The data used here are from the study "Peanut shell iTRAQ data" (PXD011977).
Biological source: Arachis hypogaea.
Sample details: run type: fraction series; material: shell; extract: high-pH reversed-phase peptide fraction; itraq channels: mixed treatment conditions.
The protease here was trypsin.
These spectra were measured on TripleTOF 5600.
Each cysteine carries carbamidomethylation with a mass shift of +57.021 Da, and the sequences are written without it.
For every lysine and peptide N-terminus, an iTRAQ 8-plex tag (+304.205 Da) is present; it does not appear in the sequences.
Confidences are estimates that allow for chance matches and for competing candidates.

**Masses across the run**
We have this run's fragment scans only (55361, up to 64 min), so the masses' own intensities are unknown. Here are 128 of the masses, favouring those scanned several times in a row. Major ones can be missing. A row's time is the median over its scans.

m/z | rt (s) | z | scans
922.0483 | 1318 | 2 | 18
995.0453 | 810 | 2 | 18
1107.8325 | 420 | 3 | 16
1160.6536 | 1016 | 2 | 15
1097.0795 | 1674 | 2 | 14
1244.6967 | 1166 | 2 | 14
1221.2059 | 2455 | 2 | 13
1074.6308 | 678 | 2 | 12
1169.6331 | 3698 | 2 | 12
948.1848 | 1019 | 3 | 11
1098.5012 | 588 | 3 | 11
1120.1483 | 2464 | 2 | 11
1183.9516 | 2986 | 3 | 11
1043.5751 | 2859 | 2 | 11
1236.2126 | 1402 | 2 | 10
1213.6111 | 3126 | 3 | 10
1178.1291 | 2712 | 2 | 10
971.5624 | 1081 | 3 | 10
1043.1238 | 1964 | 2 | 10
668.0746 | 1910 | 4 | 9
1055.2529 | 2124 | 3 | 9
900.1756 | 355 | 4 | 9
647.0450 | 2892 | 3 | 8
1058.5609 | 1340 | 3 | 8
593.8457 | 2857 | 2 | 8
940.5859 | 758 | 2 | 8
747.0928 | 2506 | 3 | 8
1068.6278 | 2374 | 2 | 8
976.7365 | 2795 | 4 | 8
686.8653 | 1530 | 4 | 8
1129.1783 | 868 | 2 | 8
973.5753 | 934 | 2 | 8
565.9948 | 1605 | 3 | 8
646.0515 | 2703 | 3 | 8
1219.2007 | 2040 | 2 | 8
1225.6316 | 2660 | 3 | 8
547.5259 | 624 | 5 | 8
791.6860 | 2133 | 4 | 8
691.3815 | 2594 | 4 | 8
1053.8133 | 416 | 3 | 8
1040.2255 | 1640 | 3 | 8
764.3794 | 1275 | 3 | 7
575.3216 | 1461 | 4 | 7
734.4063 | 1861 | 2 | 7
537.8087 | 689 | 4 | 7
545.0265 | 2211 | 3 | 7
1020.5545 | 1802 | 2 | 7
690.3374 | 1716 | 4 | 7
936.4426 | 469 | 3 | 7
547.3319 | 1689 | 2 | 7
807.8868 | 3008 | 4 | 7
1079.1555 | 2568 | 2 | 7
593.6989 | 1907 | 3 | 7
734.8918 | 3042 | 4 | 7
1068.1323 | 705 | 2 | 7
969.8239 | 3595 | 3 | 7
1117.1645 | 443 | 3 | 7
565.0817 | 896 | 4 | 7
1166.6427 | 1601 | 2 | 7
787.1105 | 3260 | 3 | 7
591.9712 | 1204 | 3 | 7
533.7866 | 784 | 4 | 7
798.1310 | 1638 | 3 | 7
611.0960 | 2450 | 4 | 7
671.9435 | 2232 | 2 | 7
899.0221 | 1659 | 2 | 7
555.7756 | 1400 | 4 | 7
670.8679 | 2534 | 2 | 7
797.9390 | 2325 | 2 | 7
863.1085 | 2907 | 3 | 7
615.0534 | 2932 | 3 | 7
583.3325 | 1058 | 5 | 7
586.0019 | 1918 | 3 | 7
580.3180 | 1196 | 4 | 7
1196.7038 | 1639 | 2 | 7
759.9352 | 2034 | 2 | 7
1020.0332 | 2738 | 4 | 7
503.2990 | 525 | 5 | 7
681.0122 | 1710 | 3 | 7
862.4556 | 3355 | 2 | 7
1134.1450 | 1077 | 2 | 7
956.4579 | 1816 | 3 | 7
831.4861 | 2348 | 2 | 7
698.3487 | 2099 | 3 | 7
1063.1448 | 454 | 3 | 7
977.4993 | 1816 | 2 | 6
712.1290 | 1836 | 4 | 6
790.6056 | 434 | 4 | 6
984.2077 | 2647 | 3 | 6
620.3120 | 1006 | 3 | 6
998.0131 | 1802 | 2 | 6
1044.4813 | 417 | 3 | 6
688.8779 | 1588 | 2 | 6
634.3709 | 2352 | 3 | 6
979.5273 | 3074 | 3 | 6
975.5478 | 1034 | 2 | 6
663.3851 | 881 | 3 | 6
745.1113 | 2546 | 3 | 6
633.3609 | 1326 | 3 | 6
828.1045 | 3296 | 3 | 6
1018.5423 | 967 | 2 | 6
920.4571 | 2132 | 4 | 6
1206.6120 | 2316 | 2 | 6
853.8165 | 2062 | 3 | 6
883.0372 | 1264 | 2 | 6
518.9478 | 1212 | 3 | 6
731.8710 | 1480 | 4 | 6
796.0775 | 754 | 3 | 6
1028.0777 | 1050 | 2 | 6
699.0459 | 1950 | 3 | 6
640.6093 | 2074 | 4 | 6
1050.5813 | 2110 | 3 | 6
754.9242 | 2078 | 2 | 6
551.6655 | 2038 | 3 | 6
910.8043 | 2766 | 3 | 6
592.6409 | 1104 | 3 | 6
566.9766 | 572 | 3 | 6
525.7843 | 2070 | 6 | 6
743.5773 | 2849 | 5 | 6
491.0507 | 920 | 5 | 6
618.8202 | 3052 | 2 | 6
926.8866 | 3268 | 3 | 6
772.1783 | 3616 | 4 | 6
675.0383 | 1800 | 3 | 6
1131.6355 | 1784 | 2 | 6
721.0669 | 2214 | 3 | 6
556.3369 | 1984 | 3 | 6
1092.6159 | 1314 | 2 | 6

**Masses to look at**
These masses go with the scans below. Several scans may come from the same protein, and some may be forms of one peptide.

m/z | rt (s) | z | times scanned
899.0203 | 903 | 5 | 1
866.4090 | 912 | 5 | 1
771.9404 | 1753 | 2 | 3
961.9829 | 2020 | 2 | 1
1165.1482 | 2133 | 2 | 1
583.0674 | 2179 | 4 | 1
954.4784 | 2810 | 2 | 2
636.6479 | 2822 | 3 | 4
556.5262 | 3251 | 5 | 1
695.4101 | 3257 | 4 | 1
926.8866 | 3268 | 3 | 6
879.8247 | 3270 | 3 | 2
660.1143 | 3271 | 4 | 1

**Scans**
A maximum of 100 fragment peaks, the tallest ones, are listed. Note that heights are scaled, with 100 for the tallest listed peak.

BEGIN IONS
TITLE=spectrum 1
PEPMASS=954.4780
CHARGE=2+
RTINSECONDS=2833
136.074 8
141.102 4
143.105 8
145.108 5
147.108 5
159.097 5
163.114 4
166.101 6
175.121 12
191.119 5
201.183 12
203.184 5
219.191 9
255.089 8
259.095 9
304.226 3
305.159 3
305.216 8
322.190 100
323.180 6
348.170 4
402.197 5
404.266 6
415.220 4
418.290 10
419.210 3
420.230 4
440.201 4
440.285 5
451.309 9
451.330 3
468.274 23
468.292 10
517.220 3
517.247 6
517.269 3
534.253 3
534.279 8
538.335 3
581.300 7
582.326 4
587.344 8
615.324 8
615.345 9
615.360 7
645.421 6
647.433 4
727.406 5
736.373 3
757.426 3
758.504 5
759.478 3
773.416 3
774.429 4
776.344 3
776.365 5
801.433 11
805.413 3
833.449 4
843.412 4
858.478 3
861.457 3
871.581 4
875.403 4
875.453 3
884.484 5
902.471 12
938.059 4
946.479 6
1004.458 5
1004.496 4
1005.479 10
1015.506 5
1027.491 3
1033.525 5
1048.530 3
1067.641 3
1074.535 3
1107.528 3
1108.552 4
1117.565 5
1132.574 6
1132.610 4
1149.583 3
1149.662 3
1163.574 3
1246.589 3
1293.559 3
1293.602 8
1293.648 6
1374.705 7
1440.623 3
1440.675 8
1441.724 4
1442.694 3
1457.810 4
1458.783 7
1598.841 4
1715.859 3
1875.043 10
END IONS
Assignment: YFWTMVNQPN(deam)FR (prob. 99%)
Ion assignments:
136.07: Imm-Y
175.12: y1
305.16: y2-NH3
322.19: y2
440.29: a1
468.27: b1
517.25: y4-NH3
587.34: a2
615.35: b2
773.42: a3
776.37: y6
801.43: b3
875.45: y7
902.47: b4
1015.51: b5-H2O
1033.53: b5
1107.53: y9
1132.57: b6
1293.60: y10
1374.71: b8
1440.68: y11

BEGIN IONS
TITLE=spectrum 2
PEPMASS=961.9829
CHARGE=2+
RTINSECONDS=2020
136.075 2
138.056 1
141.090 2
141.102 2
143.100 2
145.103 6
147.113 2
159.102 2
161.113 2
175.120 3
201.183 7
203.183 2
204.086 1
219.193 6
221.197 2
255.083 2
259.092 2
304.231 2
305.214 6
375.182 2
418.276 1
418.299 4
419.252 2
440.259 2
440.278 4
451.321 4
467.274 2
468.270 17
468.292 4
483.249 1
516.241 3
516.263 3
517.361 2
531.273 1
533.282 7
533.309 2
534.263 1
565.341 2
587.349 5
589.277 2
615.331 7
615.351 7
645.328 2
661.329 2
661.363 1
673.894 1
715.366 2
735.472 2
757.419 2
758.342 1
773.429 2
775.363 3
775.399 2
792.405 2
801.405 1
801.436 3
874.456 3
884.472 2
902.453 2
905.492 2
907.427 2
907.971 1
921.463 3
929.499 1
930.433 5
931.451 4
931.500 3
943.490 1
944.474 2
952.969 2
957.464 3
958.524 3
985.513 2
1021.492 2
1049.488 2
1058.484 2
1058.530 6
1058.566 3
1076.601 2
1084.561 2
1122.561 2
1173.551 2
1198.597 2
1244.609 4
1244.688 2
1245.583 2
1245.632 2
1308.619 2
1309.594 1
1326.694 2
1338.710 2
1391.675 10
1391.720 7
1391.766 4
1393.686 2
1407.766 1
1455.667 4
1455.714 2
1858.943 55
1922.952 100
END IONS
Relative to scan 1, this peptide measures about 15.01 Da heavier. Shared peaks include that scan's b1, b2, b3 and y1. Shifted by that mass: that scan's y10 to 1308.62, y11 to 1455.67.
Assignment: YFWTM(ox)VNQPNFR (prob. 99%)
Ion assignments:
136.08: Imm-Y
175.12: y1
305.21: intact tag
440.28: a1
468.27: b1
516.26: y4-NH3
533.28: y4
587.35: a2
615.35: b2
661.33: y5
773.43: a3
775.40: y6
801.44: b3
874.46: y7
884.47: b4-H2O
952.97: precursor-H2O++
985.51: b5-CH4SO
1021.49: y8
1049.49: b5
1244.61: b7-H2O
1245.58: b7-NH3
1308.62: y10
1455.67: y11
1922.95: precursor

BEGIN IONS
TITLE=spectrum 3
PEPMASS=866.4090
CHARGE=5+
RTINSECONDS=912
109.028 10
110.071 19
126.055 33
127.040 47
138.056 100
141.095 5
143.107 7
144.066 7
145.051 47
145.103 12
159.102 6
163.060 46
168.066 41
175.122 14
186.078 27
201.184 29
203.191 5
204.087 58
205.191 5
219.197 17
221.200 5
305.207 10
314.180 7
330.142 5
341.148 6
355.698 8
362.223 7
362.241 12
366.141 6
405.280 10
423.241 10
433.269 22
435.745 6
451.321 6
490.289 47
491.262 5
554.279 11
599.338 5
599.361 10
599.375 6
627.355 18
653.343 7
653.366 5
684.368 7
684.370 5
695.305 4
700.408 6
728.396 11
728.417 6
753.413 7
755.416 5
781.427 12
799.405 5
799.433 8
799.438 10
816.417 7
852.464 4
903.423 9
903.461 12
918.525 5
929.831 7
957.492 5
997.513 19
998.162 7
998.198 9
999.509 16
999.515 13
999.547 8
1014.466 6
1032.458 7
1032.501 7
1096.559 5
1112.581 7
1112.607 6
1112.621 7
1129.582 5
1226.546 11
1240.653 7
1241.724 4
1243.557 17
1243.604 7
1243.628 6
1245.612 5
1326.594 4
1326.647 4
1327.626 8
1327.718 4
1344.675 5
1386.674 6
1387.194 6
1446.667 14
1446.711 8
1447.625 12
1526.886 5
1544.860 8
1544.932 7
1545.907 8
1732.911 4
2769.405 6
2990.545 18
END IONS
Assignment: GAGHTAAELKPN(HexNAc2Hex7)ESYVMFTR (prob. 90%)
Ion assignments:
110.07: Imm-H
138.06: HexNAc fragment oxonium
144.07: HexNAc fragment oxonium
168.07: HexNAc-2H2O oxonium
175.12: y1
186.08: HexNAc-H2O oxonium
204.09: HexNAc oxonium
314.18: b4++
341.15: internal PNE
355.70: b5-H2O++
362.24: b1
366.14: HexHexNAc oxonium
405.28: a2
423.24: y3
433.27: b2
435.75: b7++
490.29: b3
491.26: b8-H2O++
554.28: y4
599.36: a4
627.36: b4
653.34: y5
700.41: a5
728.40: b5
781.43: b6-H2O
799.44: b6
816.42: y6
852.46: b7-H2O
903.42: y7
929.83: Y0+++
997.51: Y1+++
999.52: b8
1014.47: y8-H2O
1032.50: y8
1112.61: b9
1226.55: y10-NH3
1243.56: y10
1526.89: b10-H2O
2990.55: Y1

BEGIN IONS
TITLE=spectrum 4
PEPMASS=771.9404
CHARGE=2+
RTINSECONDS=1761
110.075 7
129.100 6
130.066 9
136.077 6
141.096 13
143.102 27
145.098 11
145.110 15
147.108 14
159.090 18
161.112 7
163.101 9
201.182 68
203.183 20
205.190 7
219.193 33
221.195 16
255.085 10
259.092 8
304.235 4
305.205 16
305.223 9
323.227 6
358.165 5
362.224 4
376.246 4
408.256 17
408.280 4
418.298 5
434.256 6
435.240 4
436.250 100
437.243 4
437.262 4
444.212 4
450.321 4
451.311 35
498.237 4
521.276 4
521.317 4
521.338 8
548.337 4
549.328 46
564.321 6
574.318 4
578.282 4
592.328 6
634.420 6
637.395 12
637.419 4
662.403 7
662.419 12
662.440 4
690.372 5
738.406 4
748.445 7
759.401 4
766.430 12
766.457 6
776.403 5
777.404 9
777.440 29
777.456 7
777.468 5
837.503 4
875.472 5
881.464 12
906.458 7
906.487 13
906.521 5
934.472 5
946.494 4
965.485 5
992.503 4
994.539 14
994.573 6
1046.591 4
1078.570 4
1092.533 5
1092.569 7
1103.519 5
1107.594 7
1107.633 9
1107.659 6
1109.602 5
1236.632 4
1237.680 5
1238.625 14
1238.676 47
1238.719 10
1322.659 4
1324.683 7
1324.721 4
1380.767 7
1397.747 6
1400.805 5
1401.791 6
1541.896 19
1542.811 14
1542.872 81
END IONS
Assignment: MILDEWK (prob. 98%)
Ion assignments:
159.09: Imm-W
408.26: a1
436.25: b1
451.31: y1
521.34: a2
549.33: b2
634.42: a3
637.40: y2
662.42: b3
766.43: y3
777.46: b4
881.46: y4
906.49: b5
994.54: y5
1092.57: b6
1107.63: y6
1542.87: precursor

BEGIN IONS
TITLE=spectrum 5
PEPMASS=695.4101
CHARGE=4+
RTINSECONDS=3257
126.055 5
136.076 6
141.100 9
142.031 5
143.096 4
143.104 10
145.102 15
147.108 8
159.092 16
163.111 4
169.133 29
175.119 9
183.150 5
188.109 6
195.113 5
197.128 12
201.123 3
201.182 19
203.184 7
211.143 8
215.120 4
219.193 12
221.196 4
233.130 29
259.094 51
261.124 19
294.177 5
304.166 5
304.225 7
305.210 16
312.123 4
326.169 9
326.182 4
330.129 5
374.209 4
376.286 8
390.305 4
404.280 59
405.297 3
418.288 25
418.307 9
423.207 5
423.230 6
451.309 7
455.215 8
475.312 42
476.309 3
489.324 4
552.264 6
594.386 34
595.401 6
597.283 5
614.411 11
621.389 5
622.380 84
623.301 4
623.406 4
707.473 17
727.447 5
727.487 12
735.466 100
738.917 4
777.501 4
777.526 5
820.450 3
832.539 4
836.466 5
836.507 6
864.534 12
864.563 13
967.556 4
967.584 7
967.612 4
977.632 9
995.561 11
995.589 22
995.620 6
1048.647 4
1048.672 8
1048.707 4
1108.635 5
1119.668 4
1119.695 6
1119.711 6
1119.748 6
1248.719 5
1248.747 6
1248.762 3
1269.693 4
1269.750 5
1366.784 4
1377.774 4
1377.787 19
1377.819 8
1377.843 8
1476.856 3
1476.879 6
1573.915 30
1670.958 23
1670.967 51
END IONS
Assignment: LGFLPYLPPVEEAAISGLKR (prob. 99%)
Ion assignments:
136.08: Imm-Y
175.12: y1
305.21: intact tag
326.17: internal PVE
330.13: internal EEA
374.21: internal LPY
390.31: a1
455.22: internal PVEE
475.31: b2
489.32: y6++
552.26: internal PPVEE
594.39: a3
597.28: internal PVEEAA
622.38: b3
623.30: internal PPVEEA
707.47: a4
735.47: b4
777.53: y4
832.54: b5
864.56: y5
967.58: a6
977.63: y6
995.59: b6
1048.67: y7
1119.71: y8
1248.76: y9
1377.79: y10
1476.88: y11
1573.92: y12
1670.97: y13

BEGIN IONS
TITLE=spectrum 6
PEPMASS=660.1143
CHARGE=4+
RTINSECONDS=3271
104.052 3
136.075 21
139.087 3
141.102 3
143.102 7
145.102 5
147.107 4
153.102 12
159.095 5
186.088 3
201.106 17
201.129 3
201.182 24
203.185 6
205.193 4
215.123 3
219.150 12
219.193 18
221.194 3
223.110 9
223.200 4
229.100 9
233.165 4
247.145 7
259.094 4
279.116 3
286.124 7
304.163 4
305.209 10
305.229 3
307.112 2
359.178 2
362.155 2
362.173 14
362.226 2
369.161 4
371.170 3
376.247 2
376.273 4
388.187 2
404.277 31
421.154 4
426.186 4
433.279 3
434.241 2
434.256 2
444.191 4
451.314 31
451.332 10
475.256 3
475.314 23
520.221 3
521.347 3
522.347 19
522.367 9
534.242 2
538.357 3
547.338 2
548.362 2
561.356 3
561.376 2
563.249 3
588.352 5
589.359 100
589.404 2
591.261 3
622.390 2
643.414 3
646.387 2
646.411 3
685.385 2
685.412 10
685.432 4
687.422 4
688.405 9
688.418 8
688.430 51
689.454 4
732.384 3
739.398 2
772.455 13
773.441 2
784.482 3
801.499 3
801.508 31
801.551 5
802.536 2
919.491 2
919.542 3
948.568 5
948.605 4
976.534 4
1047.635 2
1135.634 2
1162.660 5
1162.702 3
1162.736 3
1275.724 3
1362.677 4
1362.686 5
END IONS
Assignment: VANVIFVDLPMGTGFSYAK (prob. 99%)
Ion assignments:
104.05: Imm-M
136.08: Imm-Y
229.10: internal PM
305.21: intact tag
404.28: b1
451.31: y1
475.31: b2
522.35: y2
561.36: a3
589.36: b3
685.41: y3
688.43: b4
772.46: y4
784.48: b5-NH3
801.51: b5
948.57: b6
976.53: y6
1047.64: b7
1162.66: b8
1362.69: y10

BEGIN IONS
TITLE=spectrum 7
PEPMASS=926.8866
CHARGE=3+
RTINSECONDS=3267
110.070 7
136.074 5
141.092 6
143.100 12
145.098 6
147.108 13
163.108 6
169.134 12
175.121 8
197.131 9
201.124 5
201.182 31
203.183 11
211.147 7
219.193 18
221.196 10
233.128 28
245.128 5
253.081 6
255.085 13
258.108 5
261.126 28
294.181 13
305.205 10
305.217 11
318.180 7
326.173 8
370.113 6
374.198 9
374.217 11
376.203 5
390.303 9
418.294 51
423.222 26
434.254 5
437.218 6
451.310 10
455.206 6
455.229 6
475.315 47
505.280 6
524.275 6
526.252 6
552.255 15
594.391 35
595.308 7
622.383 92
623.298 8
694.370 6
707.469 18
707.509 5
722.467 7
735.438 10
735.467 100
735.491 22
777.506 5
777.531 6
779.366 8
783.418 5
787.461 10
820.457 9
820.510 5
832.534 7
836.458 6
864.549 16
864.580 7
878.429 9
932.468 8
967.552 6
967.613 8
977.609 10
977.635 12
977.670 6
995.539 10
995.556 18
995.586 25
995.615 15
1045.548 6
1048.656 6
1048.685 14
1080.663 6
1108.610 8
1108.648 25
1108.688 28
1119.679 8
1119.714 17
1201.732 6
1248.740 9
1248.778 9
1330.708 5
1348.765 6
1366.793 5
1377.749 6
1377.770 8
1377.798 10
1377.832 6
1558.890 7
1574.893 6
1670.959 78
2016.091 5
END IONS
The same neutral mass as scan 5, in a different charge state and at about the same time. Shared peaks include scan 5's y4, y5, y6, y7, y8, y9, y10 and y13.
Assignment: LGFLPYLPPVEEAAISGLKR (prob. 99%)
Ion assignments:
136.07: Imm-Y
175.12: y1
201.12: internal IS
294.18: internal PPV
318.18: internal GFL
390.30: a1
418.29: b1
423.22: internal PPVE
475.32: b2
526.25: internal PVEEA
594.39: a3
622.38: b3
623.30: internal PPVEEA
707.47: a4
735.47: b4
777.53: y4
787.46: y12++
832.53: b5
864.55: y5
977.64: y6
995.59: b6
1048.69: y7
1108.69: b7
1119.71: y8
1248.74: y9
1377.80: y10
1670.96: y13

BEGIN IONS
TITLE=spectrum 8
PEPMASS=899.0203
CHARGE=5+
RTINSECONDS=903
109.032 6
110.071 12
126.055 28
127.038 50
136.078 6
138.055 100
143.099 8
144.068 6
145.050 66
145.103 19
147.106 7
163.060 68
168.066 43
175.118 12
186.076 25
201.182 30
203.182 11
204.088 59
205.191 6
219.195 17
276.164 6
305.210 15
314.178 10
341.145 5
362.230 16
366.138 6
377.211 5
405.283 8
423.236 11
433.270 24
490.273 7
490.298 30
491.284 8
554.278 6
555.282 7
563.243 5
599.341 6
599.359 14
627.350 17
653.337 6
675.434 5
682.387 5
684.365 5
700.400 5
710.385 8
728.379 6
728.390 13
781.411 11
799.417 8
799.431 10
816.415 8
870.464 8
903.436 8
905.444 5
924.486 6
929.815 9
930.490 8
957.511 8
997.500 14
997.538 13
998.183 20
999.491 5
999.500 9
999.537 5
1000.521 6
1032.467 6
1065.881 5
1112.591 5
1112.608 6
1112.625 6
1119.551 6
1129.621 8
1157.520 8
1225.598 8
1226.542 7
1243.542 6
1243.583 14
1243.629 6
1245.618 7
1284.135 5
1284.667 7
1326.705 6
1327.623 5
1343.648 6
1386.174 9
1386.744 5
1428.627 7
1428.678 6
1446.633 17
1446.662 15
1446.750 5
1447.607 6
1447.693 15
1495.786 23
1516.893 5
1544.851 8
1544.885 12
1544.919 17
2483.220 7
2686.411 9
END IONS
Assignment: GAGHTAAELKPN(HexNAc2Hex8)ESYVMFTR selected as M+1 (prob. 90%)
Ion assignments:
110.07: Imm-H
136.08: Imm-Y
138.06: HexNAc fragment oxonium
168.07: HexNAc-2H2O oxonium
175.12: y1
186.08: HexNAc-H2O oxonium
204.09: HexNAc oxonium
276.16: y2
305.21: intact tag
314.18: b4++
341.15: internal PNE
362.23: b1
366.14: HexHexNAc oxonium
405.28: a2
423.24: y3
433.27: b2
490.30: b3
554.28: y4
555.28: y4 isotope
627.35: b4
653.34: y5
675.43: internal ELK
700.40: a5
710.39: b5-H2O
728.39: b5
781.41: b6-H2O
799.43: b6
816.42: y6
870.46: b7
903.44: y7
929.82: Y0+++
997.54: Y1+++
999.50: b8
1032.47: y8
1112.61: b9
1226.54: y10-NH3
1243.58: y10
1495.79: Y1++
1516.89: a10
1544.89: b10

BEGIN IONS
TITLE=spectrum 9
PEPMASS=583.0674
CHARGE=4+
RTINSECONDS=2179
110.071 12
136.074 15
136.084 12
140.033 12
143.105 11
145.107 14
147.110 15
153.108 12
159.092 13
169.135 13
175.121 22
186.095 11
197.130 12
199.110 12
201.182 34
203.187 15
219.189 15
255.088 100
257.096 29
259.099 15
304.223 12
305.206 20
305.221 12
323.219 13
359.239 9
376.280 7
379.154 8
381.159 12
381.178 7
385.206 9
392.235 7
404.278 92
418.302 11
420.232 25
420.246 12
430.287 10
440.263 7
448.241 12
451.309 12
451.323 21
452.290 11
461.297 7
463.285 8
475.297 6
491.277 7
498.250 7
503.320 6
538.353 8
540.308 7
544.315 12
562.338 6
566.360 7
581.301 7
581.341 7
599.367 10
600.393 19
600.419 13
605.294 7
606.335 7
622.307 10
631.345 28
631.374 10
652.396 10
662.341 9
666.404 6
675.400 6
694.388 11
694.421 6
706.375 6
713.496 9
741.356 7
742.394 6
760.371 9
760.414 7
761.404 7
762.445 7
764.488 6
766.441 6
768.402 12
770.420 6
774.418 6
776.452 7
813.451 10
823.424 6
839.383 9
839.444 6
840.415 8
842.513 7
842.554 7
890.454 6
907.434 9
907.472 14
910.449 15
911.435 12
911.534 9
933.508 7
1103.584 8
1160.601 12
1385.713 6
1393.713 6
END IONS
Assignment: VPVLETPEGPVFESNAIAR (prob. 99%)
Ion assignments:
175.12: y1
359.24: y3
376.28: a1
381.18: internal PEGP
404.28: b1
544.32: y5
600.39: b3
631.35: y6
713.50: b4
742.39: y7-H2O
842.51: b5
890.45: y8-NH3
907.47: y8
1103.58: y10
1160.60: y11

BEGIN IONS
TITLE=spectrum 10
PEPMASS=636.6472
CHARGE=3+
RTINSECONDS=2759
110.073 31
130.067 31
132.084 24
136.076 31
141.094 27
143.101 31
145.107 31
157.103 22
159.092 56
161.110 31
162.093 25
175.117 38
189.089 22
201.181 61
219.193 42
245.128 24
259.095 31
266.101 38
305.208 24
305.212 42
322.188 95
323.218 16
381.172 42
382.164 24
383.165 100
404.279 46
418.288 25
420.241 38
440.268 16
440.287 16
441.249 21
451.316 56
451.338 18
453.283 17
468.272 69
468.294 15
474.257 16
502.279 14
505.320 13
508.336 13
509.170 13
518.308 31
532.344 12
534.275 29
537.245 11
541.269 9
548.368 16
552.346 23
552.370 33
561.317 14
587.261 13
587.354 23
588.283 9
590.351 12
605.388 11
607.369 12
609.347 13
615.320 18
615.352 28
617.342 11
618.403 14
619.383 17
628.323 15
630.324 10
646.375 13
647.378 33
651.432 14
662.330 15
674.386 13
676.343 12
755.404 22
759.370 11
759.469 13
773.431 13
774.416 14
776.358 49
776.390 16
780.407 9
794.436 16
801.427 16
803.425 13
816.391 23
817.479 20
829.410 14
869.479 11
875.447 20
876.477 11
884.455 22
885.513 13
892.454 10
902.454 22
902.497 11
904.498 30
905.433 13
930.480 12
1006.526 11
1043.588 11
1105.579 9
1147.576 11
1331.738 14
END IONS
Same neutral mass as scan 1, in a different charge state. Recurring here: scan 1's b1, b2, b3, b4, y1, y2, y6 and y7.
Assignment: YFWTMVNQPN(deam)FR (prob. 98%)
Ion assignments:
136.08: Imm-Y
159.09: Imm-W
175.12: y1
305.21: intact tag
322.19: y2
440.29: a1
468.27: b1
534.28: y4
587.35: a2
615.35: b2
662.33: y5
773.43: a3
776.36: y6
801.43: b3
875.45: y7
884.46: b4-H2O
902.45: b4

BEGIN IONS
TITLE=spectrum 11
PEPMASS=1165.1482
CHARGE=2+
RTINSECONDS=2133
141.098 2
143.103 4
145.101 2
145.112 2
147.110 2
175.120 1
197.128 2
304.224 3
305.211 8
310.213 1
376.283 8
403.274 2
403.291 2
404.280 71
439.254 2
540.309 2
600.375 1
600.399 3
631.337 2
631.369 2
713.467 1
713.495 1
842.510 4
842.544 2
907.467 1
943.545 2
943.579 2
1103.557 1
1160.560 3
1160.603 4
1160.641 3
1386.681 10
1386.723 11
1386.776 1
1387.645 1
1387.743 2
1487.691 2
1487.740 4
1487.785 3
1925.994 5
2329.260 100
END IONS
Same neutral mass as scan 9, in a different charge state. Recurring here: that scan's b1, b3, b4, y1, y8 and y11.
Assignment: VPVLETPEGPVFESNAIAR (prob. 90%)
Ion assignments:
175.12: y1
305.21: intact tag
310.21: internal PVL
376.28: a1
404.28: b1
439.25: internal PVLE
600.40: b3
713.50: b4
842.54: b5
907.47: y8
943.58: b6
1160.60: y11
1386.68: y13
1487.74: y14
1925.99: y18
2329.26: precursor

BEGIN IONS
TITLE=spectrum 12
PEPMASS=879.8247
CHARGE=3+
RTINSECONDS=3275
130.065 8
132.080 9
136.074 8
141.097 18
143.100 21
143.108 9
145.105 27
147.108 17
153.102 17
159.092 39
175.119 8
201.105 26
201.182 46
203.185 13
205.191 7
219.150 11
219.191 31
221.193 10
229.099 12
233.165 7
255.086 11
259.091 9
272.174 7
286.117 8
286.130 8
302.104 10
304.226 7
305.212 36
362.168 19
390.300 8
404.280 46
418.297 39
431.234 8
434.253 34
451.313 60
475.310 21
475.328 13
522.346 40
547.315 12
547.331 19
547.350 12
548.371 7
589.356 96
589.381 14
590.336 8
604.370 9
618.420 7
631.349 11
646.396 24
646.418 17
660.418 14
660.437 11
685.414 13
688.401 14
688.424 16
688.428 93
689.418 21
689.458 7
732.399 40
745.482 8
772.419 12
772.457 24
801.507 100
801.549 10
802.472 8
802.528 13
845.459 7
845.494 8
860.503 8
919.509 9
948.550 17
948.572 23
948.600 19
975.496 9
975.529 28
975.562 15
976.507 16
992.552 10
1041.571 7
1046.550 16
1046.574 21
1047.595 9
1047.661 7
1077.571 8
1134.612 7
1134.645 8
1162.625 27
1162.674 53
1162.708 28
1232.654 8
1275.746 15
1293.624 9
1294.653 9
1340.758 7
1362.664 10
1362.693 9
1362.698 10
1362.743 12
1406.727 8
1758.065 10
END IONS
Same neutral mass as scan 6, in a different charge state and at about the same time. Shared peaks include scan 6's b5, b6, b8, y1, y2, y3, y4 and y10.
Assignment: VANVIFVDLPMGTGFSYAK (prob. 99%)
Ion assignments:
136.07: Imm-Y
305.21: intact tag
362.17: internal FVD
404.28: b1
451.31: y1
475.31: b2
522.35: y2
589.36: b3
685.41: y3
688.43: b4
772.46: y4
801.51: b5
845.46: y13++
919.51: y5
948.57: b6
975.53: y15++
1047.66: b7
1077.57: y7
1134.61: y8
1162.67: b8
1275.75: b9
1362.70: y10

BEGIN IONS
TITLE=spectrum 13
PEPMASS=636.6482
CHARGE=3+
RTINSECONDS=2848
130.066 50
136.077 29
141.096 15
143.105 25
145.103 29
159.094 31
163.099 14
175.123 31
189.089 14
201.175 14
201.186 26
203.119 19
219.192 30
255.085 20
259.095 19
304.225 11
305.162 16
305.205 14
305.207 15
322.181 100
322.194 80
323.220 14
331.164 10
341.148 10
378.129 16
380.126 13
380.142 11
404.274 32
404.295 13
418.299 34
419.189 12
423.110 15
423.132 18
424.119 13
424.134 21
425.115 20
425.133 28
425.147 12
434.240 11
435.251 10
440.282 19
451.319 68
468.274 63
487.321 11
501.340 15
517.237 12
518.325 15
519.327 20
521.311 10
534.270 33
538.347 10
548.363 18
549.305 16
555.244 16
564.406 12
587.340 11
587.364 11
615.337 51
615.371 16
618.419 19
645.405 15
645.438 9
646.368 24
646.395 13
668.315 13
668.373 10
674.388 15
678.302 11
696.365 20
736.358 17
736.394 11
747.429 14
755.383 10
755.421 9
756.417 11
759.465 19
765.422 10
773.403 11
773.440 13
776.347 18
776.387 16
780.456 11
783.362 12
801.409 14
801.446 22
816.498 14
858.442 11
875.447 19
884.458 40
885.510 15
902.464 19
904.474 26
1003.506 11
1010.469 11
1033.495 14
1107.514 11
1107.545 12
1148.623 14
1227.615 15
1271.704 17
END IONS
Same precursor as scan 10. Recurring here: scan 10's b1, b2, b3, b4, y2, y4, y6 and y7.
Assignment: YFWTMVNQPN(deam)FR (prob. 98%)
Ion assignments:
136.08: Imm-Y
159.09: Imm-W
305.16: y2-NH3
305.21: intact tag
322.18: y2
440.28: a1
468.27: b1
517.24: y4-NH3
534.27: y4
587.34: a2
615.34: b2
773.44: a3
776.35: y6
801.41: b3
875.45: y7
884.46: b4-H2O
902.46: b4
1033.50: b5
1107.51: y9

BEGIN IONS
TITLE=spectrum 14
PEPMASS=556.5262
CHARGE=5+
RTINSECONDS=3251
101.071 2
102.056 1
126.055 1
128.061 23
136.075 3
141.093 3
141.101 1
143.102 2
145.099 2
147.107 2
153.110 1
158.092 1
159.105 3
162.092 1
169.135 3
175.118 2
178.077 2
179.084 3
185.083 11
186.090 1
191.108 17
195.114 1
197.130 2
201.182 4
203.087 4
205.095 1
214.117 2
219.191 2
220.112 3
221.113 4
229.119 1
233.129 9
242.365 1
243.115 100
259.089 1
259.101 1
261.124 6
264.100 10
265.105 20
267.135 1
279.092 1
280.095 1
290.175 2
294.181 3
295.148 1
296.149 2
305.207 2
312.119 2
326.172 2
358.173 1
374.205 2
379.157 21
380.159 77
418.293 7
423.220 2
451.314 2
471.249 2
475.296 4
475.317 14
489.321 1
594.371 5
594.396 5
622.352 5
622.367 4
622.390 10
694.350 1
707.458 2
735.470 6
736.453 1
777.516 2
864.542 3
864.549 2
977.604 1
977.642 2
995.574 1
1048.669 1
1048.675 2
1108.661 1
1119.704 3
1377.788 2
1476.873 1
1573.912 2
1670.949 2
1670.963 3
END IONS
The same neutral mass as scan 5, in a different charge state and at about the same time. Shared peaks include scan 5's y6, y6++, y7, y8, y10, y11, y12 and y13.
Assignment: LGFLPYLPPVEEAAISGLKR (prob. 90%)
Ion assignments:
136.08: Imm-Y
158.09: y1-NH3
175.12: y1
418.29: b1
475.32: b2
489.32: y6++
594.40: a3
622.39: b3
735.47: b4
777.52: y4
864.55: y5
977.64: y6
995.57: b6
1048.68: y7
1108.66: b7
1119.70: y8
1377.79: y10
1476.87: y11
1573.91: y12
1670.96: y13

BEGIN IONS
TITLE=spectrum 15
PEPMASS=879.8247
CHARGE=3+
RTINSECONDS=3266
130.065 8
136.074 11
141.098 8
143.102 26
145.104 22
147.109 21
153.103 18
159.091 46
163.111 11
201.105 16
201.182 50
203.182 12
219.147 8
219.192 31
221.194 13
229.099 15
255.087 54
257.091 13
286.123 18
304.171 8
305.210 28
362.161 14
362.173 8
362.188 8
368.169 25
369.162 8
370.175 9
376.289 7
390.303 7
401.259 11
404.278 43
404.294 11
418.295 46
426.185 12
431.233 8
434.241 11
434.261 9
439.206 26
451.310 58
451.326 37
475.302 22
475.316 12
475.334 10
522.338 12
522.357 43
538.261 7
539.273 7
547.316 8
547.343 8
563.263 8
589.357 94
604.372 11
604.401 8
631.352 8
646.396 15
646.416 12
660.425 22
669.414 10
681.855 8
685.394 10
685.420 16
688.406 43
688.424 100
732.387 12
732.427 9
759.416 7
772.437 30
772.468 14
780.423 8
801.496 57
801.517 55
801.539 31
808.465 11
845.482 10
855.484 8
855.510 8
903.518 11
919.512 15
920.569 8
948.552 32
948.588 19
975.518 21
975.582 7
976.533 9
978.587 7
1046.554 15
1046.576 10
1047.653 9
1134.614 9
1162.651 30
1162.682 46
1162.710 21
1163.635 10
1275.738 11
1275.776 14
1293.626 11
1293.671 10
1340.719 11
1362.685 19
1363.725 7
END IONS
Same precursor as scan 12 and at about the same time. Recurring here: that scan's b7, b8, y2, y3, y5, y8, y10 and y15++.
Assignment: VANVIFVDLPMGTGFSYAK (prob. 99%)
Ion assignments:
136.07: Imm-Y
286.12: internal PMG
362.17: internal FVD
376.29: a1
404.28: b1
451.33: y1
475.32: b2
522.36: y2
589.36: b3
681.86: y10++
685.42: y3
688.42: b4
772.44: y4
801.52: b5
919.51: y5
948.59: b6
975.52: y15++
976.53: y6
1047.65: b7
1134.61: y8
1162.68: b8
1275.78: b9
1362.69: y10

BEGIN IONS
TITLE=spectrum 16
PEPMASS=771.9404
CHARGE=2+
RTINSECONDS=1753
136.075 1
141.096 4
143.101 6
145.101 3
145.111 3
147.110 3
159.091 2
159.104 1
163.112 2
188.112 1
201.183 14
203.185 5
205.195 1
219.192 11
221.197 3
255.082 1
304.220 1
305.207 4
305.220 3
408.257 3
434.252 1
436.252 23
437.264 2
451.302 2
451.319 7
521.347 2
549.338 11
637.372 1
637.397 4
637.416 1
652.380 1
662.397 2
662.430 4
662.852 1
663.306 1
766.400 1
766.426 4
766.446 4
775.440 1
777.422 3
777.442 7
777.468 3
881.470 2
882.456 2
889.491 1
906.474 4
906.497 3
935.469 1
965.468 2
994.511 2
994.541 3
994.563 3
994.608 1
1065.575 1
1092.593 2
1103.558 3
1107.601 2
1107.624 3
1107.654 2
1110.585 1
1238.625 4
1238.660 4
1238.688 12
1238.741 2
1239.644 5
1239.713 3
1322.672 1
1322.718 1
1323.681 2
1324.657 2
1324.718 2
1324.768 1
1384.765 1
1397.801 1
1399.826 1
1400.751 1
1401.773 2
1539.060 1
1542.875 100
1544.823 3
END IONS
Same precursor as scan 4 and at about the same time. Recurring here: scan 4's b4, b5, y1, y2, y3, y4, y5 and y6.
Assignment: MILDEWK (prob. 98%)
Ion assignments:
159.09: Imm-W
408.26: a1
436.25: b1
451.32: y1
521.35: a2
549.34: b2
637.40: y2
662.43: b3
766.45: y3
777.44: b4
881.47: y4
906.50: b5
994.54: y5
1107.62: y6
1542.88: precursor

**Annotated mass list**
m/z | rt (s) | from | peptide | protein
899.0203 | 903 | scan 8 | GAGHTAAELKPN(HexNAc2Hex8)ESYVMFTR selected as M+1 | Serine carboxypeptidase-like (A0A445EBW9)
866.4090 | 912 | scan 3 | GAGHTAAELKPN(HexNAc2Hex7)ESYVMFTR | Serine carboxypeptidase-like (A0A445EBW9)
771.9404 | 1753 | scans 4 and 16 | MILDEWK | Elongation factor 1-gamma (A0A444XX41)
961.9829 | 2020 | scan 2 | YFWTM(ox)VNQPNFR | Elongation factor 1-gamma (A0A444XX41)
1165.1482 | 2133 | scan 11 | VPVLETPEGPVFESNAIAR | Elongation factor 1-gamma (A0A444XX41)
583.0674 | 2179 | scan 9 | VPVLETPEGPVFESNAIAR | Elongation factor 1-gamma (A0A444XX41)
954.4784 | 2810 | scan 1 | YFWTMVNQPN(deam)FR | Elongation factor 1-gamma (A0A444XX41)
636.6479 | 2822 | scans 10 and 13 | YFWTMVNQPN(deam)FR | Elongation factor 1-gamma (A0A444XX41)
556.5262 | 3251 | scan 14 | LGFLPYLPPVEEAAISGLKR | Elongation factor 1-gamma (A0A444XX41)
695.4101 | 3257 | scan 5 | LGFLPYLPPVEEAAISGLKR | Elongation factor 1-gamma (A0A444XX41)
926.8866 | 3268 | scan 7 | LGFLPYLPPVEEAAISGLKR | Elongation factor 1-gamma (A0A444XX41)
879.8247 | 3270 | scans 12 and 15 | VANVIFVDLPMGTGFSYAK | Serine carboxypeptidase-like (A0A445EBW9)
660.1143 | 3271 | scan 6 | VANVIFVDLPMGTGFSYAK | Serine carboxypeptidase-like (A0A445EBW9)

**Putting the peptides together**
- Scans 1, 2, 4, 5, 7, 9, 10, 11, 13, 14 and 16: 4 peptides of Elongation factor 1-gamma (Ahy_B08g089274, A0A444XX41). These scans cover residues 78-96, 141-160, 213-224 and 297-303 of its 445 residues.
- Scans 3, 6, 8, 12 and 15: 2 peptides of Serine carboxypeptidase-like (Ahy_A02g007117, A0A445EBW9). These scans cover residues 132-150 and 448-467 of its 474 residues.